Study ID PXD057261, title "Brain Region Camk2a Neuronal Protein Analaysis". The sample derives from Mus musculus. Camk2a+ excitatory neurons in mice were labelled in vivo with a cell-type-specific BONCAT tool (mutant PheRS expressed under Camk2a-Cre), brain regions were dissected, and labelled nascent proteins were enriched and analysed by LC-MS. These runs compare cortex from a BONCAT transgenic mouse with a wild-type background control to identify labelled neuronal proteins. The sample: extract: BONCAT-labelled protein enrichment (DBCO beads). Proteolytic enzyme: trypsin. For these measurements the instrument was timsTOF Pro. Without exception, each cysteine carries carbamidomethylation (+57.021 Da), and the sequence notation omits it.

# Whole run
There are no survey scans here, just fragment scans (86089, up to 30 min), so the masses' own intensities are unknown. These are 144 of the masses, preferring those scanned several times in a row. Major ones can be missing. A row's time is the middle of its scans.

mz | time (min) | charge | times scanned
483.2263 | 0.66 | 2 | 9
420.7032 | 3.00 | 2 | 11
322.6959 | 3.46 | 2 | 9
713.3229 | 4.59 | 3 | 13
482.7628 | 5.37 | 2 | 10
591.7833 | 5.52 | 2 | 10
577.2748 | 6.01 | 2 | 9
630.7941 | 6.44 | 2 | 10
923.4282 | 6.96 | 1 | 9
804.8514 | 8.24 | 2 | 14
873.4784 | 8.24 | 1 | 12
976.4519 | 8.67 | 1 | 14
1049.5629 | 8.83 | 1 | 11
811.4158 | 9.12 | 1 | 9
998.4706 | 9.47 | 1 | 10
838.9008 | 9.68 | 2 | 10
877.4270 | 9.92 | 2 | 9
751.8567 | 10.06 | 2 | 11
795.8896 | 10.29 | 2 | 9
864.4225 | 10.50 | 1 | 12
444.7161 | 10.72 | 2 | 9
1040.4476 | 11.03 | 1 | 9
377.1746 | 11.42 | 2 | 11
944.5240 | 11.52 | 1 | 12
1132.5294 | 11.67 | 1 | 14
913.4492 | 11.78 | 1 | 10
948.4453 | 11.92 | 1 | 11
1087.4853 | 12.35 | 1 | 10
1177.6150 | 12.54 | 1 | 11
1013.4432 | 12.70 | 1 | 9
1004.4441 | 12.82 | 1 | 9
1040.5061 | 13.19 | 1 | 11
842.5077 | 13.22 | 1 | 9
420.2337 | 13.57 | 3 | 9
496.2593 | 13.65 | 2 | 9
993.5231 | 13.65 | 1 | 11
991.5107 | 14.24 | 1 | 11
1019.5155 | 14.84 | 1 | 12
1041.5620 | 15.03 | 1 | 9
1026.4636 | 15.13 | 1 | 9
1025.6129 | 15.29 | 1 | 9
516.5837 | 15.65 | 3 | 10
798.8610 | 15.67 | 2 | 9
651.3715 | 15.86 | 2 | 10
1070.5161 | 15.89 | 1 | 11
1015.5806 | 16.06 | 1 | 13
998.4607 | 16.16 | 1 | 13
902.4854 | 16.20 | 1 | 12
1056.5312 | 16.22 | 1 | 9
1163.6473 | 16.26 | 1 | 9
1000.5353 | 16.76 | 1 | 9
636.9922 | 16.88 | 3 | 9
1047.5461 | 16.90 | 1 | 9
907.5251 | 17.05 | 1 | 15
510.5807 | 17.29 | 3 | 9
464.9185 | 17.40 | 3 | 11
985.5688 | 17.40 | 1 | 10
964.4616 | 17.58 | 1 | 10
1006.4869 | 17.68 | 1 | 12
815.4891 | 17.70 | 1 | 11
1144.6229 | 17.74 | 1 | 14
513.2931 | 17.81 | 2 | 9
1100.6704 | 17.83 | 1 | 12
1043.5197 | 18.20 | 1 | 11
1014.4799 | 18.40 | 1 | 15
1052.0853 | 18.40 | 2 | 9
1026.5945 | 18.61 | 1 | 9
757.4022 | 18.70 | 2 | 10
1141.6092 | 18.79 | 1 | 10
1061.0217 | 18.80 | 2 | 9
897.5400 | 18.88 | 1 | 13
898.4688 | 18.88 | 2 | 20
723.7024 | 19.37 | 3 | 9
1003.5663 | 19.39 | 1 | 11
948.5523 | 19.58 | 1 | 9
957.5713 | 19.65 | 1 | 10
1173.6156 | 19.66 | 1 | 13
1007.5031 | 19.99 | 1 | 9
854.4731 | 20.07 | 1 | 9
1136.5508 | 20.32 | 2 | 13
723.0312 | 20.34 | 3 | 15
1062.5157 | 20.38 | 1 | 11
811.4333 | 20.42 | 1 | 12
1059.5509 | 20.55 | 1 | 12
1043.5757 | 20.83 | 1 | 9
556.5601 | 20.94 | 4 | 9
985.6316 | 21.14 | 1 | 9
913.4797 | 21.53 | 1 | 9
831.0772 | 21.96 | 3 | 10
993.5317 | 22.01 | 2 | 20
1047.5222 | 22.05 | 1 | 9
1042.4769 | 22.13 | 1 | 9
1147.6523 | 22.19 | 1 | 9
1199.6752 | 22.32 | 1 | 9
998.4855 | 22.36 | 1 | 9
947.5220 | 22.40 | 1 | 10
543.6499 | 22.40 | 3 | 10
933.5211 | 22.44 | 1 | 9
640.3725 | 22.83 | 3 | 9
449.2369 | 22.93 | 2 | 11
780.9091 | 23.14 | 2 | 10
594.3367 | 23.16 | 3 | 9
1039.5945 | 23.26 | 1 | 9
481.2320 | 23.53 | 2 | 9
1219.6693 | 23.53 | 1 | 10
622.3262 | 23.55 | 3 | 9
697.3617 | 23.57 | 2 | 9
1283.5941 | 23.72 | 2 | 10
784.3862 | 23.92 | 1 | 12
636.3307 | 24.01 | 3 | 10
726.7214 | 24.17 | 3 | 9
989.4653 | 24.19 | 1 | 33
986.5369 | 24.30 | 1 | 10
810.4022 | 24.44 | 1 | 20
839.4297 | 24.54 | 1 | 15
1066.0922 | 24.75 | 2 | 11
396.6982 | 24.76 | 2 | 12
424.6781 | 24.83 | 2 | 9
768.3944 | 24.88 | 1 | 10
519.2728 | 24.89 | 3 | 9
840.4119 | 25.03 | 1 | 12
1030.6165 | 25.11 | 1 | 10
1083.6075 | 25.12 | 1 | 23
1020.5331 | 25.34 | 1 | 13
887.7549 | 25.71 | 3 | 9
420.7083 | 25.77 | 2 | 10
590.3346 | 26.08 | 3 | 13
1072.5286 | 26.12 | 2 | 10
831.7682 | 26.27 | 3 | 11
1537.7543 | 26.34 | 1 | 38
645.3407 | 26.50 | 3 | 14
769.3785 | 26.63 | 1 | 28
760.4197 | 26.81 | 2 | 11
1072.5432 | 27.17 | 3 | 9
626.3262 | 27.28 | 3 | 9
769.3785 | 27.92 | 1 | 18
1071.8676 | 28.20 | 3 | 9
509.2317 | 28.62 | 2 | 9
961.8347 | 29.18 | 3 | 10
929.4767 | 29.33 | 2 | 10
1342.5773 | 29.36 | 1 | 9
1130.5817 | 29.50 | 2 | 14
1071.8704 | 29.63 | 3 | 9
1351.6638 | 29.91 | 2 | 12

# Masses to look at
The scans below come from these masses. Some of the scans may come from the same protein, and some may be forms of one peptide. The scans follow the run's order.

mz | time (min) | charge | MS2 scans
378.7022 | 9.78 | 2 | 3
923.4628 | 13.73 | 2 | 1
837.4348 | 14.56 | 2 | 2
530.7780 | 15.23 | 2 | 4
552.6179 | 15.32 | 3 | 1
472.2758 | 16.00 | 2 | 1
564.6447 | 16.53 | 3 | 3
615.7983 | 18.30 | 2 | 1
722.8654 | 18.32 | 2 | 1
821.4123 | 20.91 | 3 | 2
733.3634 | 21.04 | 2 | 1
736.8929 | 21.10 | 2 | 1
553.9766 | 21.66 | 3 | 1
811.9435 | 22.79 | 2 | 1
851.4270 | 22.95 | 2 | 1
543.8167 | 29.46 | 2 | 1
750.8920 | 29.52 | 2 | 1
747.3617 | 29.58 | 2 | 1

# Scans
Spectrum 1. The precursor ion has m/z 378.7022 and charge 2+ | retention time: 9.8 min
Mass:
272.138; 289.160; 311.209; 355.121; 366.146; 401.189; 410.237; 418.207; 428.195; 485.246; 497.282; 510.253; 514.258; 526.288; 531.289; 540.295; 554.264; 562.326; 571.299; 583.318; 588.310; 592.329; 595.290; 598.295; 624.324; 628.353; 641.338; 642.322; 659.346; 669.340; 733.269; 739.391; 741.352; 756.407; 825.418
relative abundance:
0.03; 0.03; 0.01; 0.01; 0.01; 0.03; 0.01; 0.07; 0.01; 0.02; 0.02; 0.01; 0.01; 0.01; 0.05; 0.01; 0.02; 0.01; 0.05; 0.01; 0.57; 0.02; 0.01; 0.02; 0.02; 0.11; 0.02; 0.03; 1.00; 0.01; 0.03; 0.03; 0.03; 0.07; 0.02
Interpreted peaks: y2 289.160 | y3 418.207 | y4 531.289 | y5 588.310 | y6 659.346 | y2-NH3 272.138 | y4-NH3 514.258 | y6-H2O 641.338 | y6-NH3 642.322
Call: PAGLENR
Est. probability: 99%
From: D-dopachrome decarboxylase (Ddt, O35215)

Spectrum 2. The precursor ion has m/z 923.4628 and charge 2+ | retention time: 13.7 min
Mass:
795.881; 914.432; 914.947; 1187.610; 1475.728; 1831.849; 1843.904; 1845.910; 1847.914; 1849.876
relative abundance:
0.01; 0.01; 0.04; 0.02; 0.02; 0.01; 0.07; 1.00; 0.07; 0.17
Interpreted peaks: y11 1187.610 | y13 1475.728 | y14 2+ 795.881 | precursor-NH3 2+ 914.947 | precursor 1845.910
Call: GVVDCKPGEASVFQQPK
Est. probability: 60%
From: Exocyst complex component 2 (Exoc2, Q9D4H1), if the peptide is right

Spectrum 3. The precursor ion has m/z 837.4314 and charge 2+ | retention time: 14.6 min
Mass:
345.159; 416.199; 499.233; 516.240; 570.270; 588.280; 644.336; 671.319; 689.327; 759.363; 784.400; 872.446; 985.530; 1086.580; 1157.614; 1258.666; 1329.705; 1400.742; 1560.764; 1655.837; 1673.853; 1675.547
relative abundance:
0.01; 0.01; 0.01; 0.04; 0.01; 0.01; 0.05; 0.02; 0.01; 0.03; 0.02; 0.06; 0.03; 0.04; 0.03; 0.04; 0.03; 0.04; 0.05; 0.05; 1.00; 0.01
Interpreted peaks: y4 516.240 | y5 644.336 | y6 759.363 | y7 872.446 | y8 985.530 | y9 1086.580 | y10 1157.614 | y11 1258.666 | y12 1329.705 | y13 1400.742 | y14 1560.764 | b3 345.159 | b4 416.199 | b6 588.280 | b7 689.327 | b5-H2O 499.233 | b6-H2O 570.270 | b7-H2O 671.319 | b8-H2O 784.400 | precursor 1673.853
Call: LCAATATILDKPEDR
Est. probability: 99%
From: D-dopachrome decarboxylase (Ddt, O35215)

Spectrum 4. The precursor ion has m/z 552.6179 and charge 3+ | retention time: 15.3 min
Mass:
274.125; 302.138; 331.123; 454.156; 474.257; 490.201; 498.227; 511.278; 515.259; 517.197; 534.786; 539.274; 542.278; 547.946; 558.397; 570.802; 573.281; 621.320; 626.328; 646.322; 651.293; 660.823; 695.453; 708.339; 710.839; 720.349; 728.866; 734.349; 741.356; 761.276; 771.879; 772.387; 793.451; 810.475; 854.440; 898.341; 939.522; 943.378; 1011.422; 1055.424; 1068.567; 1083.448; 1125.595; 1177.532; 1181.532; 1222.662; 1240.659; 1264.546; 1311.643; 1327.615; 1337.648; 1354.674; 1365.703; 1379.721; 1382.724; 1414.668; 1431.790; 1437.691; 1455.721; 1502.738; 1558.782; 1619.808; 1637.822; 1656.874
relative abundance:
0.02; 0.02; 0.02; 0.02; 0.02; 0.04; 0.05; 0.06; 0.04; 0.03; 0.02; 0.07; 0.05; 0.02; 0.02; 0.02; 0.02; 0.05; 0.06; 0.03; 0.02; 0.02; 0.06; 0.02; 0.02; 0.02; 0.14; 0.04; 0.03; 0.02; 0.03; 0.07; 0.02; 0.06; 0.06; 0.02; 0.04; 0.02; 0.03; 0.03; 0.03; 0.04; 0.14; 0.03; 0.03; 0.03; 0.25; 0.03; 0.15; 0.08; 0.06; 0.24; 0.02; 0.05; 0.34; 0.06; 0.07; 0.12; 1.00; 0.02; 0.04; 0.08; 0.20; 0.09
Compared with scan 3, this peptide measures about 18.02 Da lighter. Moved by the same mass: scan 3's y4 to 498.227, y5 to 626.328, y6 to 741.356, y7 to 854.440, y9 to 1068.567.
Interpreted peaks: y4 498.227 | y5 626.328 | y6 741.356 | y7 854.440 | y9 1068.567 | y9 2+ 534.786 | y11 1240.659 | y13 1382.724 | y14 2+ 771.879 | b2 274.125 | y11-H2O 1222.662 | y13-NH3 1365.703 | b11-H2O 2+ 570.802
Call: LCAATATILDKPED(-18.01)R
Est. probability: 65%
Alternative assignments: LCAATATILDKPE(-18.01)DR (25%)
Same sequence; the site is what is uncertain.
From: D-dopachrome decarboxylase (Ddt, O35215)

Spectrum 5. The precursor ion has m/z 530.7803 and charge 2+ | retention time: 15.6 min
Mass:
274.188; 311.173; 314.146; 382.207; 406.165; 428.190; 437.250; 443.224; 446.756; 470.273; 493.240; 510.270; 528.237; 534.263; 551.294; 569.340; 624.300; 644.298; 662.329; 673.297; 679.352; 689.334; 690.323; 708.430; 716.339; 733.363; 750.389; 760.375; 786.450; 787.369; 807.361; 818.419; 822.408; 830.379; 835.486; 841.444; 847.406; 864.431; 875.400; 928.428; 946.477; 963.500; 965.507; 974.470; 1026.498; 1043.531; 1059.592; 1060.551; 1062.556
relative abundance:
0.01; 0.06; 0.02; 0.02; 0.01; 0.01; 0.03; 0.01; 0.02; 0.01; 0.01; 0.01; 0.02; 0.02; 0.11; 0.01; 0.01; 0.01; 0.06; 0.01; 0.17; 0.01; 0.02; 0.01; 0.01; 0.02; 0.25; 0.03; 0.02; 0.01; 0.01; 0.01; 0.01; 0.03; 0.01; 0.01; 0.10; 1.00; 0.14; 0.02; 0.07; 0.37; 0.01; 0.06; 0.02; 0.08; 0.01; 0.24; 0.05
Interpreted peaks: y2 274.188 | y3 437.250 | y4 551.294 | y5 679.352 | y6 750.389 | y7 864.431 | y8 963.500 | b3 311.173 | b4 382.207 | b5 510.270 | b7 787.369 | y4-NH3 534.263 | y5-NH3 662.329 | y6-NH3 733.363 | y7-NH3 847.406 | y8-NH3 946.477 | b5-NH3 493.240 | precursor 1060.551 | int. NAQ 314.146 | int. NAQN 428.190
Call: PVNAQNYVR
Est. probability: 99%
From: Adenylosuccinate synthetase isozyme 2 (Adss2, P46664)

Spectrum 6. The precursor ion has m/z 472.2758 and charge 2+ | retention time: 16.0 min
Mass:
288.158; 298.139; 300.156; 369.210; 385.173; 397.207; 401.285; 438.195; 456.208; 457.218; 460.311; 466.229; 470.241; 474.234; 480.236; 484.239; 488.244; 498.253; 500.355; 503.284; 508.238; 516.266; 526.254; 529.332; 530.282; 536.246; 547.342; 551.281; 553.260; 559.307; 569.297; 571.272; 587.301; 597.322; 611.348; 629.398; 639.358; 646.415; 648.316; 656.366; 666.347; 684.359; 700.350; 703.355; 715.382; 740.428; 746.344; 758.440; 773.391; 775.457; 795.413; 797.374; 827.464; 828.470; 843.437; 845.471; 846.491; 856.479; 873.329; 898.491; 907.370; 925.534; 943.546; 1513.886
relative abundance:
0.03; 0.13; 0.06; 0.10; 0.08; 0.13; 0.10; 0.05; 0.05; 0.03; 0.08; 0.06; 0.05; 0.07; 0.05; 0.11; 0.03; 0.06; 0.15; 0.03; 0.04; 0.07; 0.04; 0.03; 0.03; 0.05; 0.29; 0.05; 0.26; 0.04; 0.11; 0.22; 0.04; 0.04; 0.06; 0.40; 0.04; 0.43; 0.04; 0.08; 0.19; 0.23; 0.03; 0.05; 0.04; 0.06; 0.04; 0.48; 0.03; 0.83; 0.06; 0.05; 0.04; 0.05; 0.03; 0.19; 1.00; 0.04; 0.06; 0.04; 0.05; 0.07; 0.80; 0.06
Interpreted peaks: y4 460.311 | y5 547.342 | y6 646.415 | y7 775.457 | y8 846.491 | b3 298.139 | b4 397.207 | b5 484.239 | b6 571.272 | b7 684.359 | y5-H2O 529.332 | y8-H2O 828.470 | b5-H2O 466.229 | b6-H2O 553.260 | b7-H2O 666.347 | a4 369.210 | precursor 943.546 | int. AEV 300.156
Call: PAEVSSIIK
Est. probability: 75%

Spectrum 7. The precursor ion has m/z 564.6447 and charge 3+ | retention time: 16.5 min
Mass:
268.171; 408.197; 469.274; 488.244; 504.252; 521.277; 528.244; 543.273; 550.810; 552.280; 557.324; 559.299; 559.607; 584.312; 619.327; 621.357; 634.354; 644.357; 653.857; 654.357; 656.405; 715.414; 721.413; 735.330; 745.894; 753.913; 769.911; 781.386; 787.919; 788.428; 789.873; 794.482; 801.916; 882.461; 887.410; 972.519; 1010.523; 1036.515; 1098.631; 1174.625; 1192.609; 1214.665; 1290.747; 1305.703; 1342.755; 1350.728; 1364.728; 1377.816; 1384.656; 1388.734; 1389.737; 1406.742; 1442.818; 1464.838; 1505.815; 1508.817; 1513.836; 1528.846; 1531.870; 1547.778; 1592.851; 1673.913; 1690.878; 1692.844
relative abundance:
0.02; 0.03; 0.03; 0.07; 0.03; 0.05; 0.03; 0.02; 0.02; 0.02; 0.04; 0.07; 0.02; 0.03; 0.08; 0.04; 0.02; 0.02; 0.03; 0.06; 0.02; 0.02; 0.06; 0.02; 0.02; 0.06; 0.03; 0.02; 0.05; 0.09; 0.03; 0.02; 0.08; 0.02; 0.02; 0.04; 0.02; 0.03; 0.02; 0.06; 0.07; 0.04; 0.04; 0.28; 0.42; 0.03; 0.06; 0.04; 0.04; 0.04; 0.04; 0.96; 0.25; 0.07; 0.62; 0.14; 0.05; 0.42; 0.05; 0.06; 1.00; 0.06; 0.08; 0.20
Interpreted peaks: y3 408.197 | y4 521.277 | y5 634.354 | y9 1036.515 | y10 1192.609 | y11 1305.703 | y12 1406.742 | y13 1505.815 | y14 1592.851 | b6 656.405 | y4-NH3 504.252 | y9-CH4SO 972.519 | y10-H2O 1174.625 | y11-H2O 2+ 644.357 | y12-CH4SO 1342.755 | y12-H2O 1388.734 | y12-NH3 1389.737 | y14-CH4SO 1528.846 | y14-H2O 2+ 787.919 | y14-NH3 2+ 788.428
Call: VSVTIRPGM(+15.99)TLLM(+15.99)NK
Est. probability: 99%
From: D-dopachrome decarboxylase (Ddt, O35215)

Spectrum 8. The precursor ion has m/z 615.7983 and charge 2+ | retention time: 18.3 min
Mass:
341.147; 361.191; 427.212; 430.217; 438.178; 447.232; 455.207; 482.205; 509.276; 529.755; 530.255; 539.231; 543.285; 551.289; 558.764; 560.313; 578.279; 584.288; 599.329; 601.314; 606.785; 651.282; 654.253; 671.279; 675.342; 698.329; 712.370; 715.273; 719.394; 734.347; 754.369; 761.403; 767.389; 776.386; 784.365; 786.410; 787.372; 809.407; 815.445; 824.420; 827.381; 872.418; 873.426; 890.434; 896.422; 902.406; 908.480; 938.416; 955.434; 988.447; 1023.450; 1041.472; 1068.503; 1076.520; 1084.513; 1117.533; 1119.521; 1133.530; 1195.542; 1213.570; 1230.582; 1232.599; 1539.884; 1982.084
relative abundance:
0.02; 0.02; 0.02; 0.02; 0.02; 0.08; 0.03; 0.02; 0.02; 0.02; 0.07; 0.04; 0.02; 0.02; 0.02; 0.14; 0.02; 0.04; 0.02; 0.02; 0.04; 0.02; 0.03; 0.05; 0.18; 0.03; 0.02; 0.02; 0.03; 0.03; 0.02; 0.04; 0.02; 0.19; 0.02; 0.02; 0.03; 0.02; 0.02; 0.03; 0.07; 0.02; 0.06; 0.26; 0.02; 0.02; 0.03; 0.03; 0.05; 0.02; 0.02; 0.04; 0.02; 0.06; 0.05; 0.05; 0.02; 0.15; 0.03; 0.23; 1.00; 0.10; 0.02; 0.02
Interpreted peaks: y4 447.232 | y5 560.313 | y6 675.342 | y7 776.386 | y8 890.434 | y9 1076.520 | y10 1133.530 | b4 455.207 | b6 671.279 | b7 784.365 | y5-NH3 543.285 | y8-H2O 872.418 | y9-H2O 2+ 529.755 | y9-NH3 2+ 530.255 | y10-NH3 2+ 558.764 | b4-NH3 438.178 | b5-NH3 539.231 | b6-NH3 654.253 | a4 427.212 | precursor-H2O 2+ 606.785 | precursor 1230.582
Call: PGWNTDISNAR
Est. probability: 99%
From: Adenylosuccinate synthetase isozyme 2 (Adss2, P46664)

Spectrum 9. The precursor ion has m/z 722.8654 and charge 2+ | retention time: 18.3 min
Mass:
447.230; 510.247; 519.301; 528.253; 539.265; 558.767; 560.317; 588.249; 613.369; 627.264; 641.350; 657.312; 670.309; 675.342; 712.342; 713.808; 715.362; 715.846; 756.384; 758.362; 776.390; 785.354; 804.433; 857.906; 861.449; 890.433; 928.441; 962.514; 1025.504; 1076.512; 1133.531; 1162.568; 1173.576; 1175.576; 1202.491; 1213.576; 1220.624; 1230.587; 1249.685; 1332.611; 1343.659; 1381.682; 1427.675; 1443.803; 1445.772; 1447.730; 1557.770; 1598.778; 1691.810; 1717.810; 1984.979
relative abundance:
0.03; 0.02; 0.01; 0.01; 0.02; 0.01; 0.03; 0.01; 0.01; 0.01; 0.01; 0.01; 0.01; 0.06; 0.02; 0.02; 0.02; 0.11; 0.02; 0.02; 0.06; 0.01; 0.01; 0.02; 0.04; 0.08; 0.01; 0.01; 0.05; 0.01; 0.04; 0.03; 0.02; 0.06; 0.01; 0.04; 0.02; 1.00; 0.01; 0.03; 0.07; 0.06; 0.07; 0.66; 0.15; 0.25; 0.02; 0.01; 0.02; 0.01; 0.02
Compared with scan 8, the neutral mass is about 214.13 Da heavier. Recurring here: that scan's y4, y5, y6, y7, y8, y9 and y10.
Interpreted peaks: y4 447.230 | y5 560.317 | y6 675.342 | y7 776.390 | y8 890.433 | y9 1076.512 | y10 1133.531 | y11 1230.587 | y12 1343.659
Call: TLPGWNTDISNAR
Est. probability: 99%
From: Adenylosuccinate synthetase isozyme 2 (Adss2, P46664)

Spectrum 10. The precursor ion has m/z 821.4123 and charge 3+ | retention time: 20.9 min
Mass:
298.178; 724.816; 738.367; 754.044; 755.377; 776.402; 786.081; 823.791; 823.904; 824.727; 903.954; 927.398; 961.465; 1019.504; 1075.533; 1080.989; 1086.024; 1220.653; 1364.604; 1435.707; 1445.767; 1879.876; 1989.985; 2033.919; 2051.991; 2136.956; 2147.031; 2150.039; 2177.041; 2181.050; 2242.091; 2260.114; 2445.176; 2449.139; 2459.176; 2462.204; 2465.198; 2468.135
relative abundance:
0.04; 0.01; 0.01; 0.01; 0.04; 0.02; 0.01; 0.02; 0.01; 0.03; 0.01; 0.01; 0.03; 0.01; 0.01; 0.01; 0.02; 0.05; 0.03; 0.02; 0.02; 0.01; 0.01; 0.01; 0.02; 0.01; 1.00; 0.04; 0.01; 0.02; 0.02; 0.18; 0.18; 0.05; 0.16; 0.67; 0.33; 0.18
Interpreted peaks: y7 776.402 | y11 1220.653 | y13 1445.767 | y16 2+ 903.954 | y17 2+ 961.465 | y19 2147.031 | y20 2260.114 | y20 3+ 754.044 | y20-H2O 2242.091 | b3-H2O 298.178 | b13-NH3 1435.707 | b20-H2O 2+ 1086.024 | precursor 2462.204
Call: TTLPQDCSNPKPIFSSPFNGVR
Est. probability: 90%
From: Beta-galactosidase (Glb1, P23780)

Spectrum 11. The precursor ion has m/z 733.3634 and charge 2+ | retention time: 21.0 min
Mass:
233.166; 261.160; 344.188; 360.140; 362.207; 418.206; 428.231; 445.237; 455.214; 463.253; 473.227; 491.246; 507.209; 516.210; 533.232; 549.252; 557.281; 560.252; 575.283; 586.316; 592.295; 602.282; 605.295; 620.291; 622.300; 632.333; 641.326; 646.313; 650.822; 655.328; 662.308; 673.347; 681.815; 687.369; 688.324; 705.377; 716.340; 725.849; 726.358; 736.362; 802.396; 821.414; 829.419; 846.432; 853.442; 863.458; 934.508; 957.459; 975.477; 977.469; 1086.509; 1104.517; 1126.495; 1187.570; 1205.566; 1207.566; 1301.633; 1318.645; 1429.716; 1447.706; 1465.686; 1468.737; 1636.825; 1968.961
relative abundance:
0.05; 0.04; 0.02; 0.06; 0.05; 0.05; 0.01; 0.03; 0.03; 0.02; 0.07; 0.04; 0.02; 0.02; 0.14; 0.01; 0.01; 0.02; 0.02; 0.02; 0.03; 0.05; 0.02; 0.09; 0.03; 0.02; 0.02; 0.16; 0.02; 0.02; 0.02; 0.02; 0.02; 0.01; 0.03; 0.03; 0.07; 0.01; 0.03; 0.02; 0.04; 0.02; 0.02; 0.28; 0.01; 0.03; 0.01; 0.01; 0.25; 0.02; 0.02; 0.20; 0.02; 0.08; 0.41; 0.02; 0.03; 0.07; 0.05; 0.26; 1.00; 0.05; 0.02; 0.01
Interpreted peaks: y3 418.206 | y4 533.232 | y5 646.313 | y7 846.432 | y8 975.477 | y9 1104.517 | y10 1205.566 | y11 1318.645 | b2 261.160 | b3 362.207 | b4 491.246 | b5 620.291 | y4-NH3 516.210 | y8-H2O 957.459 | y9-H2O 1086.509 | y10-H2O 1187.570 | y11-NH3 1301.633 | y11-H2O 2+ 650.822 | b5-H2O 602.282 | b7-H2O 802.396 | a2 233.166 | a4 463.253 | a5 592.295 | int. TEE 360.140 | int. LTEE 473.227
Call: FLTEELSLDQDR
Est. probability: 99%
From: D-dopachrome decarboxylase (Ddt, O35215)

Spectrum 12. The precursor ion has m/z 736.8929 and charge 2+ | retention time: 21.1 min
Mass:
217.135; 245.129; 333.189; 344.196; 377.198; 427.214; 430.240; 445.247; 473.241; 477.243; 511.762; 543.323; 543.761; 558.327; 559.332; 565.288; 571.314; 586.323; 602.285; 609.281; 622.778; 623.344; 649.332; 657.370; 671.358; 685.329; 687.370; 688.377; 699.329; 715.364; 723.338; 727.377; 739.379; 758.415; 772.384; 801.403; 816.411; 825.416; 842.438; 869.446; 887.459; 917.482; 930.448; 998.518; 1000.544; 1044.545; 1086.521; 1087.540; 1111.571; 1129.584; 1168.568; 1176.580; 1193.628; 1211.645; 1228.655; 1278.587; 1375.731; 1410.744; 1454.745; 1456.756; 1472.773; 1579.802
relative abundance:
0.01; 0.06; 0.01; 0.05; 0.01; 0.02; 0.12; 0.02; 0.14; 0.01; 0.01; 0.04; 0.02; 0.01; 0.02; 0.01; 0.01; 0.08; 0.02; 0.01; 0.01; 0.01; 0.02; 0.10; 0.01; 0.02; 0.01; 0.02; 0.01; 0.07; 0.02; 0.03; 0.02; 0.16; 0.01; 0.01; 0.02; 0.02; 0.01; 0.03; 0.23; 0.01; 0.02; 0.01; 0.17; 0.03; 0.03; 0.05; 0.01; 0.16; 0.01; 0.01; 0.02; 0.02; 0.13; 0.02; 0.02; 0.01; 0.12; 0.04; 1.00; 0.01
Interpreted peaks: y3 333.189 | y4 430.240 | y5 543.323 | y6 657.370 | y7 758.415 | y8 887.459 | y9 1000.544 | y10 1129.584 | y10 2+ 565.288 | y11 1228.655 | y12 1375.731 | y12 2+ 688.377 | b2 245.129 | b3 344.196 | b4 473.241 | b5 586.323 | b6 715.364 | b7 816.411 | b8 930.448 | b11 1211.645 | y8-H2O 869.446 | y10-H2O 1111.571 | b11-H2O 1193.628 | a2 217.135 | a4 445.247 | a5 558.327 | a6 687.370 | precursor 1472.773
Call: PFVELETNLPASR
Est. probability: 99%
From: D-dopachrome decarboxylase (Ddt, O35215)

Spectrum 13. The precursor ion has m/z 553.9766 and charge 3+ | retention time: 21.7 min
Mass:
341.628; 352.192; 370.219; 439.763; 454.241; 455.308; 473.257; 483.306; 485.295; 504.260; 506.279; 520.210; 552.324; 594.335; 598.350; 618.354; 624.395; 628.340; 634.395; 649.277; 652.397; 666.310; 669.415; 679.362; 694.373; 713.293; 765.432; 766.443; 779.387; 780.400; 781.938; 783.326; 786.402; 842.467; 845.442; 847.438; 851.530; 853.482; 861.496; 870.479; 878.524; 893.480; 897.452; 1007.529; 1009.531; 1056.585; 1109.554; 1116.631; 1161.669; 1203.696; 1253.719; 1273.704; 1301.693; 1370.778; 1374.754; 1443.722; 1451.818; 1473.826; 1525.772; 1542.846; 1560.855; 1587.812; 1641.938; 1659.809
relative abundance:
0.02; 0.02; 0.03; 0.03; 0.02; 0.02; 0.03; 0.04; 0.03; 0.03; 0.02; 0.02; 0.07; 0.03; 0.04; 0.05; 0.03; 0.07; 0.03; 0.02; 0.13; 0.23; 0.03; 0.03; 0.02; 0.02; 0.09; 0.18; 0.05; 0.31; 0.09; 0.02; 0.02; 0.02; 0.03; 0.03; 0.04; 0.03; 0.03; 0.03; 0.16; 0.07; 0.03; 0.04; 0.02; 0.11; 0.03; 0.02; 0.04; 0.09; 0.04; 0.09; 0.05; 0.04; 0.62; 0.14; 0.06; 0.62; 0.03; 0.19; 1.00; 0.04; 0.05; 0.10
Interpreted peaks: y5 618.354 | y8 2+ 454.241 | y11 1273.704 | y12 1374.754 | y13 1473.826 | y14 1560.855 | y12-NH3 2+ 679.362 | y14-H2O 1542.846
Call: VSVTIRPGMTLLMNK
Est. probability: 45%
From: D-dopachrome decarboxylase (Ddt, O35215), if the peptide is right
Another precursor seems to contribute: VNRIPANLLDQFEK, charge 3, m/z 552.97; its peaks: b3 370.219 | y5 666.310 | b7 765.432 | y6 779.387

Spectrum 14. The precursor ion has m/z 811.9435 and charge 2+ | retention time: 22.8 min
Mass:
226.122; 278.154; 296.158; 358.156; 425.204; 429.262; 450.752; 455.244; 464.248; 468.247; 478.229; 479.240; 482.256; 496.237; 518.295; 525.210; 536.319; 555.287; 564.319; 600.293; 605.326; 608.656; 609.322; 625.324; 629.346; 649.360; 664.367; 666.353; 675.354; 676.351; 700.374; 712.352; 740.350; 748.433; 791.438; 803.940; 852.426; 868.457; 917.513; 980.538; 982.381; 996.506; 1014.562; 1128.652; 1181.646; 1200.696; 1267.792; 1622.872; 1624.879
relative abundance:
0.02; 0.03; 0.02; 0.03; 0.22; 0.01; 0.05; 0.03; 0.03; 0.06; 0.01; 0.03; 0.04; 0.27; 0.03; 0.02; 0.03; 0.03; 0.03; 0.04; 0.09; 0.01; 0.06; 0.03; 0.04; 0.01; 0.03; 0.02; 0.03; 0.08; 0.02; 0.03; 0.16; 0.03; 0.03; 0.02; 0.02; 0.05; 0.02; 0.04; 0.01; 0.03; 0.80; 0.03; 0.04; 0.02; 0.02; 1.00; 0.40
Interpreted peaks: y5 518.295 | y6 605.326 | y7 676.351 | y9 917.513 | y10 1014.562 | y11 2+ 564.319 | y13 2+ 664.367 | b3 296.158 | b4 425.204 | b5 496.237 | b6 609.322 | y12-NH3 1181.646 | b3-H2O 278.154 | b5-H2O 478.229 | a5 468.247 | precursor 1622.872
Call: (-17.03)-QALEALPQLASGADKK
Est. probability: 99%
From: Exocyst complex component 2 (Exoc2, Q9D4H1)

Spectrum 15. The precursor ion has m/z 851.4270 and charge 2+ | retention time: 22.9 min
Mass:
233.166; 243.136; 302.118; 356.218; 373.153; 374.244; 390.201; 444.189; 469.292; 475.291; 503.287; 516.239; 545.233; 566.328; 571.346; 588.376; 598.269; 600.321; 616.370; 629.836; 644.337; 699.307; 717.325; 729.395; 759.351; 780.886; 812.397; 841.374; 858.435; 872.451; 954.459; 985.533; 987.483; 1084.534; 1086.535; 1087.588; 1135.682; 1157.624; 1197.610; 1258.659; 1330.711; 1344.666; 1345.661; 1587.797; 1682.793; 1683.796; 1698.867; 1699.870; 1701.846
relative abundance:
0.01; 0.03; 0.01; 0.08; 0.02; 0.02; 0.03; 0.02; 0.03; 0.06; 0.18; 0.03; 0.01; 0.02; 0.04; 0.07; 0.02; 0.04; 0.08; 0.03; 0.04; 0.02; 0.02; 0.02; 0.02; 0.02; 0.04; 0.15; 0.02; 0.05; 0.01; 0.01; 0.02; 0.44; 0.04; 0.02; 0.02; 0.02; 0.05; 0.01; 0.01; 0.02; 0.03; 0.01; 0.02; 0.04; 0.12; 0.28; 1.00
Interpreted peaks: y4 516.239 | y5 644.337 | y6 759.351 | y7 872.451 | y8 985.533 | y10 1157.624 | y11 1258.659 | y11 2+ 629.836 | y14 2+ 780.886 | b2 302.118 | b3 373.153 | b4 444.189 | b5 545.233 | b7 717.325 | b6-H2O 598.269 | b7-H2O 699.307 | b8-H2O 812.397 | precursor 1701.846
Call: (+27.99)-LCAATATILDKPEDR
Est. probability: 40%
From: D-dopachrome decarboxylase (Ddt, O35215), if the peptide is right

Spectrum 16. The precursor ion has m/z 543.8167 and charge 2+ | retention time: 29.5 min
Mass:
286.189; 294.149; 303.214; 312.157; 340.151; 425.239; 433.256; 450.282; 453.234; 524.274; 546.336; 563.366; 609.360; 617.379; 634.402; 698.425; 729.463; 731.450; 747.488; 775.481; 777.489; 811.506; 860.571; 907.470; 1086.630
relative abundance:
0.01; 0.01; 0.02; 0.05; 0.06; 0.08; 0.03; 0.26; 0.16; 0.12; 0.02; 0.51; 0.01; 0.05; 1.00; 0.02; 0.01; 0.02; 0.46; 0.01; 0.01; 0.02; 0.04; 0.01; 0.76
Interpreted peaks: y2 303.214 | y3 450.282 | y4 563.366 | y5 634.402 | y6 747.488 | y7 860.571 | b3 340.151 | b4 453.234 | b5 524.274 | y2-NH3 286.189 | y3-NH3 433.256 | y4-NH3 546.336 | y5-NH3 617.379 | a3 312.157 | a4 425.239 | precursor 1086.630
Call: (-17.03)-QDILAIFKR
Est. probability: 99%
From: ADP-ribosylation factor GTPase-activating protein 3 (Arfgap3, Q9D8S3)

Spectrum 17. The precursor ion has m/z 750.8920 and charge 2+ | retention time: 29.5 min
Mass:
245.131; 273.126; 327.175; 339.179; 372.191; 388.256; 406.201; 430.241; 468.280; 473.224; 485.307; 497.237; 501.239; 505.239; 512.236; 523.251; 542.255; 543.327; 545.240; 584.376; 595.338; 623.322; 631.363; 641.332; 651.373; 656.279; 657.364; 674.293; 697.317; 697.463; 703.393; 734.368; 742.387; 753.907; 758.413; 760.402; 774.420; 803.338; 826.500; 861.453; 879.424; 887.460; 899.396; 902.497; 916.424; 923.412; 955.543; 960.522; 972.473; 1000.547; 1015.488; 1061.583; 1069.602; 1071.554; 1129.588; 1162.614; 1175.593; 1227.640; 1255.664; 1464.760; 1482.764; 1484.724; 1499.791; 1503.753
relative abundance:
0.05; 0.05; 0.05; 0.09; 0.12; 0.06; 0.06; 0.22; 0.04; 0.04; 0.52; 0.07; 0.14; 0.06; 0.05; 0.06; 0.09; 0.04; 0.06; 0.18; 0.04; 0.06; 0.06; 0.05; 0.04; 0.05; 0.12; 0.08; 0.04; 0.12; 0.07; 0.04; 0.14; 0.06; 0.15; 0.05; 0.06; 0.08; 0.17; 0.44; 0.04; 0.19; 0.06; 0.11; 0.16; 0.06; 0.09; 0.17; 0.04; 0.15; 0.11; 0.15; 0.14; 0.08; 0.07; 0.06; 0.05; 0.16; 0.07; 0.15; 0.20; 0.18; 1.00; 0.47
Against scan 12, the neutral mass is about 28.00 Da heavier. Recurring here: that scan's y4, y5, y6, y7, y8, y9 and y10. Moved by the same mass: scan 12's b2 to 273.126, b3 to 372.191, b4 to 501.239.
Interpreted peaks: y4 430.241 | y5 543.327 | y6 657.364 | y7 758.413 | y8 887.460 | y9 1000.547 | y10 1129.588 | b2 273.126 | b3 372.191 | b4 501.239 | b9 1071.554 | a2 245.131 | precursor-NH3 2+ 742.387
Call: (+27.99)-PFVELETNLPASR
Est. probability: 80%
From: D-dopachrome decarboxylase (Ddt, O35215), if the peptide is right

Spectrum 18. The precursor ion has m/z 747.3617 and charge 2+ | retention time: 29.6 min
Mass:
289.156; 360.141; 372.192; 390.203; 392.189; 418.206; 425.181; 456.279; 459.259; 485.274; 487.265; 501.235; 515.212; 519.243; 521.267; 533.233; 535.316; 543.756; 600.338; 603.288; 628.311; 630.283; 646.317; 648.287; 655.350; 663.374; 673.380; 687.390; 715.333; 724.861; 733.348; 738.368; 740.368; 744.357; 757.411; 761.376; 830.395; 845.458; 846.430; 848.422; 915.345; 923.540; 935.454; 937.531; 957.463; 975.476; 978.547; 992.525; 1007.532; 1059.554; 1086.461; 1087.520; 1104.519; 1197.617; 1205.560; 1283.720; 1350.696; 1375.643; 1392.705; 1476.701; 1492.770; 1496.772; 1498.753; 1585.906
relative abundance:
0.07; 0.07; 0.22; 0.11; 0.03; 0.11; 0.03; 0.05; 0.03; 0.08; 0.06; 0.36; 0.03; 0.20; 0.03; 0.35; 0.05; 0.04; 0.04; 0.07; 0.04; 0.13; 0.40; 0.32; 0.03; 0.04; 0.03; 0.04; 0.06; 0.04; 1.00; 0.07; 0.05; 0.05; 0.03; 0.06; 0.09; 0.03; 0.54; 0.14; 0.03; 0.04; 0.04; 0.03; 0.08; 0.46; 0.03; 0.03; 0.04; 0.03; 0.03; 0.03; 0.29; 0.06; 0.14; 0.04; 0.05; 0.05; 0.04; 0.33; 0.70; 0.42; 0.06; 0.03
Compared with scan 11, the neutral mass is about 28.00 Da heavier. Recurring here: scan 11's y3, y4, y5, y7, y8, y9 and y10. Shifted by that mass: that scan's b2 to 289.156, b3 to 390.203, b4 to 519.243, b5 to 648.287.
Interpreted peaks: y3 418.206 | y4 533.233 | y5 646.317 | y6 733.348 | y7 846.430 | y8 975.476 | y9 1104.519 | y10 1205.560 | y10 2+ 603.288 | b2 289.156 | b3 390.203 | b4 519.243 | b5 648.287 | b6 761.376 | y5-H2O 628.311 | y6-H2O 715.333 | y8-H2O 957.463 | y9-H2O 2+ 543.756 | b3-H2O 372.192 | b4-H2O 501.235 | b5-H2O 630.283 | b7-H2O 830.395 | int. TEE 360.141
Call: (+27.99)-FLTEELSLDQDR
Est. probability: 80%
From: D-dopachrome decarboxylase (Ddt, O35215), if the peptide is right

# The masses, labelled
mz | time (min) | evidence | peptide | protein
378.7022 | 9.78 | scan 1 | PAGLENR | Ddt
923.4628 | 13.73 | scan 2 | GVVDCKPGEASVFQQPK (uncertain) | Exoc2, if the peptide is right
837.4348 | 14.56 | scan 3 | LCAATATILDKPEDR | Ddt
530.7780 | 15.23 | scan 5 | PVNAQNYVR | Adss2
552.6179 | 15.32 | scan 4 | LCAATATILDKPED(-18.01)R (site uncertain) | Ddt
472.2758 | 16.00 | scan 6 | PAEVSSIIK (uncertain) | -
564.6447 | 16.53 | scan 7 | VSVTIRPGM(+15.99)TLLM(+15.99)NK | Ddt
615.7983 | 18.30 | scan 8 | PGWNTDISNAR | Adss2
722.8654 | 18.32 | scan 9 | TLPGWNTDISNAR | Adss2
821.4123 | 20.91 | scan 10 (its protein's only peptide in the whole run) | TTLPQDCSNPKPIFSSPFNGVR | Glb1 (rests on one peptide)
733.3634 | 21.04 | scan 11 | FLTEELSLDQDR | Ddt
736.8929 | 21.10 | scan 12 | PFVELETNLPASR | Ddt
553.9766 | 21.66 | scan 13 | VSVTIRPGMTLLMNK (only a guess) | Ddt, if the peptide is right
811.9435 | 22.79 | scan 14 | (-17.03)-QALEALPQLASGADKK | Exoc2
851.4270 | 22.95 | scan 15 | (+27.99)-LCAATATILDKPEDR (only a guess) | Ddt, if the peptide is right
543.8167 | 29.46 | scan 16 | (-17.03)-QDILAIFKR | Arfgap3
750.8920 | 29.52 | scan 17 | (+27.99)-PFVELETNLPASR (uncertain) | Ddt, if the peptide is right
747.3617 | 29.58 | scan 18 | (+27.99)-FLTEELSLDQDR (uncertain) | Ddt, if the peptide is right

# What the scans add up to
- Scans 1, 3, 4, 7, 11 and 12: 5 peptides of D-dopachrome decarboxylase (Ddt, O35215). These scans cover residues 2-14, 16-52 and 84-95 of its 118 residues. Scans 13, 15, 17 and 18 may belong here too.
- Scans 5, 8 and 9: 3 peptides of Adenylosuccinate synthetase isozyme 2 (Adss2, P46664). These scans cover residues 404-416 and 422-430 of its 456 residues.